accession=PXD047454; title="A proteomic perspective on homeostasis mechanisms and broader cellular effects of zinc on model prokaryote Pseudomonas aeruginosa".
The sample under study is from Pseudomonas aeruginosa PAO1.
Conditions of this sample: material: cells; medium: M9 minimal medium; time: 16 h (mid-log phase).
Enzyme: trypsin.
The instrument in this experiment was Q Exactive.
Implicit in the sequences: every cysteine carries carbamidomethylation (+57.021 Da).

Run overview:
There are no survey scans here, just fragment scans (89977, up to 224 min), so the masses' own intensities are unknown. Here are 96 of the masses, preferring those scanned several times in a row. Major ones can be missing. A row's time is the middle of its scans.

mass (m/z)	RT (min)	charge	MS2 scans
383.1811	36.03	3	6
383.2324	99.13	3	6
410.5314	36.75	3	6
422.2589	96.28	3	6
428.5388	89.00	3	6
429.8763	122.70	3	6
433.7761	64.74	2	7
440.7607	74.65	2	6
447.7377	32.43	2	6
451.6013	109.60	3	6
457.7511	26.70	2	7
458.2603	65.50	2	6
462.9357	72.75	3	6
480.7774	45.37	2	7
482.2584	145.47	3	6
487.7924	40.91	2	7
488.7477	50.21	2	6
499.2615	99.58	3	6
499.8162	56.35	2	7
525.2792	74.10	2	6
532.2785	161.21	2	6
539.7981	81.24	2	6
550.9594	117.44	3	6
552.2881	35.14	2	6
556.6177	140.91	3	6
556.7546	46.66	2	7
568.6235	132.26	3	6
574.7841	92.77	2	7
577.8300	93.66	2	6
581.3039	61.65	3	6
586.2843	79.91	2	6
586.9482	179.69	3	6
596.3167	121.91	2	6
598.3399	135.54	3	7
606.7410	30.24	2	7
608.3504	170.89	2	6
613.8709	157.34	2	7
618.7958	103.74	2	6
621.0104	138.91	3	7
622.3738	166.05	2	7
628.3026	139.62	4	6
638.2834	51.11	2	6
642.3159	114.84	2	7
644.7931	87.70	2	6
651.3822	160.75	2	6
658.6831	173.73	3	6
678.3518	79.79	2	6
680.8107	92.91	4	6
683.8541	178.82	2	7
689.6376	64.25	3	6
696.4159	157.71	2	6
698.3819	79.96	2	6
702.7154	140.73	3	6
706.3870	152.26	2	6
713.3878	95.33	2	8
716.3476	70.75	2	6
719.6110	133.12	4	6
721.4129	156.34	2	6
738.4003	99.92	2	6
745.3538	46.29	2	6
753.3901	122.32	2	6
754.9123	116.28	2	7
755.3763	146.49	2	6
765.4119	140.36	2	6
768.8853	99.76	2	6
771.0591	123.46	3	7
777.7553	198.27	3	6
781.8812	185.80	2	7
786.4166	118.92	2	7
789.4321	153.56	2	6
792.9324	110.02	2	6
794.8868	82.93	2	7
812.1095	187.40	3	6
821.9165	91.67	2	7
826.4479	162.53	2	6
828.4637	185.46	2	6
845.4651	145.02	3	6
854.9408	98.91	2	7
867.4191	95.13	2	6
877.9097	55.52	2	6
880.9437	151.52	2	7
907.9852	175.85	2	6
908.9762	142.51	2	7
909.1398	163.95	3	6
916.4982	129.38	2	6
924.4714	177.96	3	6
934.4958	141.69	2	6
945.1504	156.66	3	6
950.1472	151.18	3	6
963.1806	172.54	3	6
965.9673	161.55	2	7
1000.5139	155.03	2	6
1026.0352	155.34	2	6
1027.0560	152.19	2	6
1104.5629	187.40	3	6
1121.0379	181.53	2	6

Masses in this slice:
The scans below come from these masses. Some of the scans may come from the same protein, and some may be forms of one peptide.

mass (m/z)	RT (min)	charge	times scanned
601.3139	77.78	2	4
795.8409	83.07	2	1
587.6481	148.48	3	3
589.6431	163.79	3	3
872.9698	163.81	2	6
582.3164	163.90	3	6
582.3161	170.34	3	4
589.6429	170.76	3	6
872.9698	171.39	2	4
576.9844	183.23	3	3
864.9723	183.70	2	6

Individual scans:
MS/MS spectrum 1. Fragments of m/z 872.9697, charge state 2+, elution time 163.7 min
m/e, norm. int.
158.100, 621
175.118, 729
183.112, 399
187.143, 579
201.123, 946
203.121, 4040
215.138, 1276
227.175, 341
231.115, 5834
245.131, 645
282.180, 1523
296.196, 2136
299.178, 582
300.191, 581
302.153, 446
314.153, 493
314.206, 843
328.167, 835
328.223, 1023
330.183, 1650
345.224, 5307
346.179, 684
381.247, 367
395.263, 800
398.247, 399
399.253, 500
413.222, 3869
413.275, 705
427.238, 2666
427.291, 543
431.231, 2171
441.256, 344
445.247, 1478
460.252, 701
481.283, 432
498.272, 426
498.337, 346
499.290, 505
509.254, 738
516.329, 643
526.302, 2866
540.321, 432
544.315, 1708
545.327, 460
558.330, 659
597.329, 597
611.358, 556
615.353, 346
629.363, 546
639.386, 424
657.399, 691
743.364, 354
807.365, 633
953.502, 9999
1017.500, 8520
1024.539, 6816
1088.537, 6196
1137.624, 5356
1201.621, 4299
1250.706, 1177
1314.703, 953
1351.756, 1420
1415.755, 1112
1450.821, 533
Potential peptides:
1) MVVTLIAPIAM[Oxidation]EDGLR, 99%
Assigned peaks:
175.118  y1+
183.112  internal VT-H2O
187.143  internal TL-CO
201.123  internal VT
203.121  a2+
215.138  internal TL
227.175  internal LI
231.115  b2+
282.180  internal IAP
296.196  internal VTL-H2O
300.191  internal VVT
314.206  internal VTL
328.223  internal TLI
330.183  b3+
345.224  y3+
395.263  internal LIAP
413.222  b4-H2O+
413.275  internal VVTL
427.291  internal VTLI
431.231  b4+
460.252  y4+
509.254  y9++
526.302  b5-H2O+
544.315  b5+
639.386  b6-H2O+
657.399  b6+
743.364  y7-CH4SO+
807.365  y7+
953.502  y9-CH4SO+
1017.500  y9+
1024.539  y10-CH4SO+
1088.537  y10+
1137.624  y11-CH4SO+
1201.621  y11+
1250.706  y12-CH4SO+
1314.703  y12+
1351.756  y13-CH4SO+
1415.755  y13+
1450.821  y14-CH4SO+

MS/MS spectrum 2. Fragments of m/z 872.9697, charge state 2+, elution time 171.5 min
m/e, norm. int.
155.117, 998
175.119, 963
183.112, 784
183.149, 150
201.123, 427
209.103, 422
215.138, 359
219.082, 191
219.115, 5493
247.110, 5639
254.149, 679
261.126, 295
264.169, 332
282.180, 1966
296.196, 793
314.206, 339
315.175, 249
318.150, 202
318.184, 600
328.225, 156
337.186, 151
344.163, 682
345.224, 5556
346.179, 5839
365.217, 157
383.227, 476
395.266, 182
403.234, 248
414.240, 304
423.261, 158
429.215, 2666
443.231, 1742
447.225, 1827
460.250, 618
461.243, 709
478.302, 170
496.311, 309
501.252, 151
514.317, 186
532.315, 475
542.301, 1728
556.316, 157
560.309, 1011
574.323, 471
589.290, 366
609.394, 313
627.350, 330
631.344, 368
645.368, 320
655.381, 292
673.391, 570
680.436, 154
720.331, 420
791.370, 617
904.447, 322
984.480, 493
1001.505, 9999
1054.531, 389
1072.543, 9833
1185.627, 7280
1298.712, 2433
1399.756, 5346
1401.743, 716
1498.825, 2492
The same precursor as scan 1, but 8 min later. A modification may sit on another residue here, which would move the fragments between the two sites. Shared peaks include scan 1's y1+, y3+ and y4+.
Potential peptides:
1) M[Oxidation]VVTLIAPIAMEDGLR, 99%
Assigned peaks:
175.119  y1+
183.112  b2-CH4SO+
201.123  internal VT
215.138  internal TL
219.115  a2+
247.110  b2+
282.180  b3-CH4SO+
296.196  internal VTL-H2O
314.206  internal VTL
318.184  a3+
328.225  internal TLI
345.224  y3+
346.179  b3+
383.227  b4-CH4SO+
395.266  internal LIAP
429.215  b4-H2O+
447.225  b4+
460.250  y4+
496.311  b5-CH4SO+
501.252  y9++
532.315  a5+
542.301  b5-H2O+
560.309  b5+
589.290  y5+
609.394  b6-CH4SO+
655.381  b6-H2O+
673.391  b6+
680.436  b7-CH4SO+
720.331  y6+
791.370  y7+
904.447  y8+
984.480  y9-NH3+
1001.505  y9+
1054.531  y10-H2O+
1072.543  y10+
1185.627  y11+
1298.712  y12+
1399.756  y13+
1498.825  y14+

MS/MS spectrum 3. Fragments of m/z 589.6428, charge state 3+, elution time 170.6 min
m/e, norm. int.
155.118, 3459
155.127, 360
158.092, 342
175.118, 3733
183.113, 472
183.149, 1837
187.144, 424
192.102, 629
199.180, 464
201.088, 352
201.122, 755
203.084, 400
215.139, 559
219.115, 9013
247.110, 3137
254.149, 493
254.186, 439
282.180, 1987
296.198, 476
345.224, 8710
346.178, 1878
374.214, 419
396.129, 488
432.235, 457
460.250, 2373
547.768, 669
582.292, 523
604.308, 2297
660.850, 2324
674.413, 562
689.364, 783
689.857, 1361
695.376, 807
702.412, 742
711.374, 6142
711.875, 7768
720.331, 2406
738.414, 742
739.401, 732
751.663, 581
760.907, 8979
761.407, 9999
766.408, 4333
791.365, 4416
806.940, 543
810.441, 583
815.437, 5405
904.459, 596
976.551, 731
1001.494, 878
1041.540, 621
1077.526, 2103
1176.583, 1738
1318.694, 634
Potential peptides: unknown

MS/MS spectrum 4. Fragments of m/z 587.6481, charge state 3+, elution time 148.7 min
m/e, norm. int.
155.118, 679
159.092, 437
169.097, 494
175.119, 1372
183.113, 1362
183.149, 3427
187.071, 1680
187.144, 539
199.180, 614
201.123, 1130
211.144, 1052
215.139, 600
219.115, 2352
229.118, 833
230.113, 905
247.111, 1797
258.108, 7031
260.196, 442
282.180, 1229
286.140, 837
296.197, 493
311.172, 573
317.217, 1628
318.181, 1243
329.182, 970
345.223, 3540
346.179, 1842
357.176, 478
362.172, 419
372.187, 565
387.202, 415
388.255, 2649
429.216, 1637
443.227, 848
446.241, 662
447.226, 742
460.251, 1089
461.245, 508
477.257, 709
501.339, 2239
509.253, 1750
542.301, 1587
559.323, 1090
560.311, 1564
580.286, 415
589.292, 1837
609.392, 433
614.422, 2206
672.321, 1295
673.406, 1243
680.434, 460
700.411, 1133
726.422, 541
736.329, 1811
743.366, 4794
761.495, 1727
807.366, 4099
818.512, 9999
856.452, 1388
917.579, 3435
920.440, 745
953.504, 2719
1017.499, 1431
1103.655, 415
Compared with scan 1, the neutral mass is about 16.00 Da heavier. Shared peaks include that scan's y1+, y3+, y4+, y7+, y9+ and y9++. Shifted by that mass: that scan's b2+ to 247.111, b3+ to 346.179, b4+ to 447.226, b5+ to 560.311.
Potential peptides:
1) M[Oxidation]VVTLIAPIAM[Oxidation]EDGLR, 99%
Assigned peaks:
175.119  y1+
183.113  b2-CH4SO+
219.115  a2+
247.111  b2+
282.180  b3-CH4SO+
286.140  internal DGL
318.181  a3+
345.223  y3+
346.179  b3+
429.216  b4-H2O+
443.227  y4-NH3+
447.226  b4+
460.251  y4+
477.257  y9-CH4SO++
509.253  y9++
542.301  b5-H2O+
560.311  b5+
589.292  y5+
609.392  b6-CH4SO+
680.434  b7-CH4SO+
726.422  b7-H2O+
736.329  y6+
743.366  y7-CH4SO+
807.366  y7+
856.452  y8-CH4SO+
920.440  y8+
953.504  y9-CH4SO+
1017.499  y9+

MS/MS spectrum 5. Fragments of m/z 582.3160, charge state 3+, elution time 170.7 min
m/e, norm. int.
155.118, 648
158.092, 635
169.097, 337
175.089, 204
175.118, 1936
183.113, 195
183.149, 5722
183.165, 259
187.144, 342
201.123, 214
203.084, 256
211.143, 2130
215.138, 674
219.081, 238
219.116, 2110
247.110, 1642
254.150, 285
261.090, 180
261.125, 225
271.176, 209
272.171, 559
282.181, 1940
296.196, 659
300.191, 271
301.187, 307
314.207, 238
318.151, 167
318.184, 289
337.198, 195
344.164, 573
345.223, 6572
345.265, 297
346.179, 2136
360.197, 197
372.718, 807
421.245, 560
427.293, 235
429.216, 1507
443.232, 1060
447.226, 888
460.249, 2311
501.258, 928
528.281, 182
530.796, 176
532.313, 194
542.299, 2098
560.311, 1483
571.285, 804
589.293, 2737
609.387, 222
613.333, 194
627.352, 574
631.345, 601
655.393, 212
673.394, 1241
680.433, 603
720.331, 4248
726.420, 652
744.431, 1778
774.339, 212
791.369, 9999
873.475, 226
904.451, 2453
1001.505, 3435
Same neutral mass as scan 1, in a different charge state, but 7 min later. A modification may sit on another residue here, which would move the fragments between the two sites. Shared peaks include that scan's y1+, y3+ and y4+.
Potential peptides:
1) M[Oxidation]VVTLIAPIAMEDGLR, 99%
Assigned peaks:
158.092  y1-NH3+
169.097  internal AP
175.089  internal AM-CO
175.118  y1+
183.113  b2-CH4SO+
183.149  internal PI-CO
187.144  internal TL-CO
201.123  internal VT
203.084  internal AM
211.143  internal PI
215.138  internal TL
219.116  a2+
247.110  b2+
261.090  internal ME
271.176  y2-NH3+
282.181  b3-CH4SO+
296.196  internal VTL-H2O
300.191  internal VVT
314.207  internal VTL
318.184  a3+
345.223  y3+
346.179  b3+
427.293  internal VTLI
429.216  b4-H2O+
447.226  b4+
460.249  y4+
501.258  y9++
532.313  a5+
542.299  b5-H2O+
560.311  b5+
571.285  y5-H2O+
589.293  y5+
673.394  b6+
680.433  b7-CH4SO+
720.331  y6+
726.420  b7-H2O+
744.431  b7+
774.339  y7-NH3+
791.369  y7+
904.451  y8+
1001.505  y9+

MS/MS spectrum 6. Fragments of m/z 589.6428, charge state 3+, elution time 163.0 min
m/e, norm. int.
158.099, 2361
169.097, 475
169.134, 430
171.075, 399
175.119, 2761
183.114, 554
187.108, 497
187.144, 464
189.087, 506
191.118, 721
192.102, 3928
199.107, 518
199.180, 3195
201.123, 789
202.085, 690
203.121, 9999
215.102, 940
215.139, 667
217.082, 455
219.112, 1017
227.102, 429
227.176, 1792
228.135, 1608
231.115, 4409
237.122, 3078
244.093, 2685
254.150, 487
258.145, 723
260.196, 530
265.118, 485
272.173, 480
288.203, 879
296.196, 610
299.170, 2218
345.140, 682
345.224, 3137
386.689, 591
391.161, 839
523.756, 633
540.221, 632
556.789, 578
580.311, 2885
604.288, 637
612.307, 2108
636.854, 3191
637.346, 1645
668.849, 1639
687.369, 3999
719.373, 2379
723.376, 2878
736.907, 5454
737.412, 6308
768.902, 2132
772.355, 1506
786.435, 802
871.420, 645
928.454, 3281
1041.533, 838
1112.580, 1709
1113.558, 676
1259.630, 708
Potential peptides:
1) MVVTLIAPIAM[Oxidation]EDGLR plus a sodium ion in place of a proton (+21.982 Da), site not determined, 40%
Assigned peaks:
175.119  y1+
203.121  a2+
231.115  b2+
288.203  y2+
345.224  y3+
580.311  y11-CH4SO++
612.307  y11++
668.849  y12++
687.369  y13-CH4SO++
719.373  y13++
736.907  y14-CH4SO++
737.412  y14-CH4SO++ 13C
768.902  y14++

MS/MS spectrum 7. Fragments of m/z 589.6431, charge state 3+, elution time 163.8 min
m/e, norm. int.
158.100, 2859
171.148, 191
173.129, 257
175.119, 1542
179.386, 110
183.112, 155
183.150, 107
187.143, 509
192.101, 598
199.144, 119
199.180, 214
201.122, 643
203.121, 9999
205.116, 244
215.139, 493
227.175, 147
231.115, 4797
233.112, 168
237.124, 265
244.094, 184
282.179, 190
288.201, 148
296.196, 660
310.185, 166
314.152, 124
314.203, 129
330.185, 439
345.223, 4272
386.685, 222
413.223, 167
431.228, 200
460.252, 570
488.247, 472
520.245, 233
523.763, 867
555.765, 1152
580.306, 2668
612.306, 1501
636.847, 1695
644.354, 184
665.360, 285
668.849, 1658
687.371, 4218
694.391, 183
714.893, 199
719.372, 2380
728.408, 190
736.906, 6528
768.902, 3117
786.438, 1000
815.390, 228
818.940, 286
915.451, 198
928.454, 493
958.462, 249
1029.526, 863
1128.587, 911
Against scan 4, the neutral mass is about 5.99 Da heavier. Shared peaks include scan 4's y1+, y3+ and y4+.
Potential peptides:
1) MVVTLIAPIAM[Oxidation]EDGLR, carrying a sodium ion in place of a proton (+21.982 Da) at an undetermined site, 90%
Assigned peaks:
171.148  internal VV-CO
173.129  internal VT-CO
175.119  y1+
183.112  internal VT-H2O
187.143  internal TL-CO
199.144  internal VV
199.180  internal LI-CO
201.122  internal VT
203.121  a2+
215.139  internal TL
227.175  internal LI
231.115  b2+
282.179  internal IAP
288.201  y2+
330.185  b3+
345.223  y3+
413.223  b4-H2O+
431.228  b4+
460.252  y4+
488.247  y9-CH4SO++
520.245  y9++
523.763  y10-CH4SO++
555.765  y10++
580.306  y11-CH4SO++
612.306  y11++
636.847  y12-CH4SO++
668.849  y12++
687.371  y13-CH4SO++
719.372  y13++
736.906  y14-CH4SO++
768.902  y14++

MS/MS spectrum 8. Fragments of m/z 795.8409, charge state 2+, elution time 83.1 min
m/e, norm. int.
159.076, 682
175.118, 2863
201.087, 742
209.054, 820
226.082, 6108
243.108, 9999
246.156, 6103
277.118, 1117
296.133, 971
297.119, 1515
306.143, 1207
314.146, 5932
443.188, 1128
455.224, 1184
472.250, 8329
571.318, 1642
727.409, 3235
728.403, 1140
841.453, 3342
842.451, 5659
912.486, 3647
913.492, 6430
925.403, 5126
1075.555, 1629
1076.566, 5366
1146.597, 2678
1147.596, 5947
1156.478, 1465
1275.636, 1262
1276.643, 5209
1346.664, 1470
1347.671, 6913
Potential peptides:
1) TGFESGSPASCDTFK, 90%
Assigned peaks:
159.076  b2+
306.143  b3+
925.403  y8+
1156.478  y11+
Probably mixed in: NQAEAYANGVVPEAR/2 at m/z 794.89, with y1+ 175.118, b2+ 243.108, y2+ 246.156, b3+ 314.146, b4+ 443.188, y4+ 472.250, y5+ 571.318, y7+ 727.409, y8+ 841.453, y9+ 912.486, y10+ 1075.555, y11+ 1146.597, y12+ 1275.636, y13+ 1346.664

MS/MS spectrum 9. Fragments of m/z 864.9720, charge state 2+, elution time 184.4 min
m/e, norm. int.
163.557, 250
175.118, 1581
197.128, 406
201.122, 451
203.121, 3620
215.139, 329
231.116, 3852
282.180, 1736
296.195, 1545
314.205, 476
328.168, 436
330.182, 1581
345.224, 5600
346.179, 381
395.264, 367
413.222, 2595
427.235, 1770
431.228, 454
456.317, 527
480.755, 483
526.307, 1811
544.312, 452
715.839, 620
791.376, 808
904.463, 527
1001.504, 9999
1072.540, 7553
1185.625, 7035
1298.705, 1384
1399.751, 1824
Against scan 1, the neutral mass is about 16.00 Da lighter. Shared peaks include scan 1's b2+, b3+, b4+, b5+, y1+ and y3+. Moved by the same mass: scan 1's y7+ to 791.376, y9+ to 1001.504, y10+ to 1072.540, y11+ to 1185.625, y12+ to 1298.705.
Potential peptides:
1) MVVTLIAPIAMEDGLR, 99%
Assigned peaks:
175.118  y1+
197.128  internal TL-H2O
201.122  internal VT
203.121  a2+
215.139  internal TL
231.116  b2+
282.180  internal IAP
296.195  internal VTL-H2O
314.205  internal VTL
330.182  b3+
345.224  y3+
395.264  internal LIAP
413.222  b4-H2O+
431.228  b4+
526.307  b5-H2O+
544.312  b5+
791.376  y7+
904.463  y8+
1001.504  y9+
1072.540  y10+
1185.625  y11+
1298.705  y12+
1399.751  y13+

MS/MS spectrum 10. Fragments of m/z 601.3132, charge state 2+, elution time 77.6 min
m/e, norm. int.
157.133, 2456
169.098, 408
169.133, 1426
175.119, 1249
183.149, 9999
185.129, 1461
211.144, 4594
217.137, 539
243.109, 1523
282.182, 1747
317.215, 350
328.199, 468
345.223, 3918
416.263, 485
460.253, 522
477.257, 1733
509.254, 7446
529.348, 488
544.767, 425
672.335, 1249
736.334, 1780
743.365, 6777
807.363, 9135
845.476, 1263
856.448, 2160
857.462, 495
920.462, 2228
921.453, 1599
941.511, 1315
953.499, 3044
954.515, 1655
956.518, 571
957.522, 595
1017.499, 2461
Against scan 1, the neutral mass is about 543.31 Da lighter. Recurring here: scan 1's y1+, y3+, y4+, y7+, y9+ and y9++.
Potential peptides:
1) IAPIAM[Oxidation]EDGLR, 99%
Assigned peaks:
157.133  a2+
169.098  internal AP
175.119  y1+
183.149  internal PI-CO
185.129  b2+
211.144  internal PI
282.182  b3+
328.199  y3-NH3+
345.223  y3+
460.253  y4+
477.257  y9-CH4SO++
509.254  y9++
544.767  y10++
672.335  y6-CH4SO+
736.334  y6+
743.365  y7-CH4SO+
807.363  y7+
856.448  y8-CH4SO+
920.462  y8+
953.499  y9-CH4SO+
1017.499  y9+

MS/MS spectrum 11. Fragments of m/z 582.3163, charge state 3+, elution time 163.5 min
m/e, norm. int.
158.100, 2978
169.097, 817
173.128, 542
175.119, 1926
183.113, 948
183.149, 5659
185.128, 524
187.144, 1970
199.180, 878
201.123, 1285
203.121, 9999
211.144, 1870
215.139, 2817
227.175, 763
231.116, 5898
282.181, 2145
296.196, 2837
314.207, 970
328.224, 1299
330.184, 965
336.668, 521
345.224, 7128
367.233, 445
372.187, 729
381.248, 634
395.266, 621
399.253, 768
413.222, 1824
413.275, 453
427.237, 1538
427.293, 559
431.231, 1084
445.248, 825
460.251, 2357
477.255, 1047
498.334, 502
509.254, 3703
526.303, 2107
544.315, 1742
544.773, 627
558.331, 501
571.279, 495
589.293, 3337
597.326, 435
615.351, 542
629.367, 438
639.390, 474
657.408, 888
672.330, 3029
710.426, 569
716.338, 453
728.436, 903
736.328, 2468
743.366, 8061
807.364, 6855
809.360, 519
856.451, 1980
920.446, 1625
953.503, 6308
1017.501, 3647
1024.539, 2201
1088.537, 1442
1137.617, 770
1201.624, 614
Same precursor as scan 5, but 7 min earlier. A modification may sit on another residue here, which would move the fragments between the two sites. Recurring here: that scan's y1+, y3+, y4+ and y5+.
Potential peptides:
1) MVVTLIAPIAM[Oxidation]EDGLR, 99%
Assigned peaks:
169.097  internal AP
173.128  internal VT-CO
175.119  y1+
183.113  internal VT-H2O
183.149  internal PI-CO
185.128  internal IA
187.144  internal TL-CO
199.180  internal LI-CO
201.123  internal VT
203.121  a2+
211.144  internal PI
215.139  internal TL
227.175  internal LI
231.116  b2+
282.181  internal IAP
296.196  internal VTL-H2O
314.207  internal VTL
328.224  internal TLI
330.184  b3+
345.224  y3+
395.266  internal LIAP
413.222  b4-H2O+
413.275  internal VVTL
427.293  internal VTLI
431.231  b4+
460.251  y4+
477.255  y9-CH4SO++
509.254  y9++
526.303  b5-H2O+
544.315  b5+
544.773  y10++
571.279  y5-H2O+
589.293  y5+
639.390  b6-H2O+
672.330  y6-CH4SO+
710.426  b7-H2O+
728.436  b7+
736.328  y6+
743.366  y7-CH4SO+
807.364  y7+
856.451  y8-CH4SO+
920.446  y8+
953.503  y9-CH4SO+
1017.501  y9+
1024.539  y10-CH4SO+
1088.537  y10+
1137.617  y11-CH4SO+
1201.624  y11+

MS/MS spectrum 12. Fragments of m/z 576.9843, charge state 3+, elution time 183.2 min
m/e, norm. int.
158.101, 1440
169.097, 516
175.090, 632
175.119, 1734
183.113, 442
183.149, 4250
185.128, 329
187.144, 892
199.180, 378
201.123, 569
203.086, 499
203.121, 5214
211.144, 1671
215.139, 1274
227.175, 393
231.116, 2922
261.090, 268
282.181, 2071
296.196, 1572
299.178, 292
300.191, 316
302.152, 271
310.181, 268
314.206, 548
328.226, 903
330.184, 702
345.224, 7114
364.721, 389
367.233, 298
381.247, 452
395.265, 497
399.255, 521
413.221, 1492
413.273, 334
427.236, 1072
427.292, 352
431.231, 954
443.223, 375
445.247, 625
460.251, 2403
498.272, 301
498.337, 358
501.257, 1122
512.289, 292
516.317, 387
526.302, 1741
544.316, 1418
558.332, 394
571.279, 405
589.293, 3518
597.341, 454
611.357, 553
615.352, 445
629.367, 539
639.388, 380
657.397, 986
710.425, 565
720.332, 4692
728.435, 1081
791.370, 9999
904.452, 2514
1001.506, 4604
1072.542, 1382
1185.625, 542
The same neutral mass as scan 9, in a different charge state. Recurring here: that scan's b5+, y1+, y3+, y7+, y8+, y9+, y10+ and y11+.
Potential peptides:
1) MVVTLIAPIAMEDGLR, 99%
Assigned peaks:
169.097  internal AP
175.090  internal AM-CO
175.119  y1+
183.113  internal VT-H2O
183.149  internal PI-CO
185.128  internal IA
187.144  internal TL-CO
199.180  internal LI-CO
201.123  internal VT
203.086  internal AM
203.121  a2+
211.144  internal PI
215.139  internal TL
227.175  internal LI
231.116  b2+
261.090  internal ME
282.181  internal IAP
296.196  internal VTL-H2O
300.191  internal VVT
314.206  internal VTL
330.184  b3+
345.224  y3+
395.265  internal LIAP
413.221  b4-H2O+
413.273  internal VVTL
427.292  internal VTLI
431.231  b4+
443.223  y4-NH3+
460.251  y4+
501.257  y9++
516.317  a5+
526.302  b5-H2O+
544.316  b5+
571.279  y5-H2O+
589.293  y5+
639.388  b6-H2O+
657.397  b6+
710.425  b7-H2O+
720.332  y6+
728.435  b7+
791.370  y7+
904.452  y8+
1001.506  y9+
1072.542  y10+
1185.625  y11+

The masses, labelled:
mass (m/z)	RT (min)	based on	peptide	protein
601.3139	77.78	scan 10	IAPIAM[Oxidation]EDGLR	tufA
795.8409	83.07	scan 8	TGFESGSPASCDTFK	Neutral zinc metallopeptidase (Q9HV81)
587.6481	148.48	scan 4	M[Oxidation]VVTLIAPIAM[Oxidation]EDGLR	tufA
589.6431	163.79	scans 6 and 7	MVVTLIAPIAM[Oxidation]EDGLR and a sodium ion in place of a proton (+21.982 Da), position not fixed by the fragments	tufA
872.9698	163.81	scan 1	MVVTLIAPIAM[Oxidation]EDGLR	tufA
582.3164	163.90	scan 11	MVVTLIAPIAM[Oxidation]EDGLR	tufA
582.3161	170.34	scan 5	M[Oxidation]VVTLIAPIAMEDGLR	tufA
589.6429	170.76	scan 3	no label	-
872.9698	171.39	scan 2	M[Oxidation]VVTLIAPIAMEDGLR	tufA
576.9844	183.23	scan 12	MVVTLIAPIAMEDGLR	tufA
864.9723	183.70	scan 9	MVVTLIAPIAMEDGLR	tufA

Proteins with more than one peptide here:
- Scans 1, 2, 4, 5, 7, 9, 10, 11 and 12: 2 peptides of Elongation factor Tu (tufA, P09591). These scans cover residues 362-377 of its 397 residues. Scan 6 may belong here too.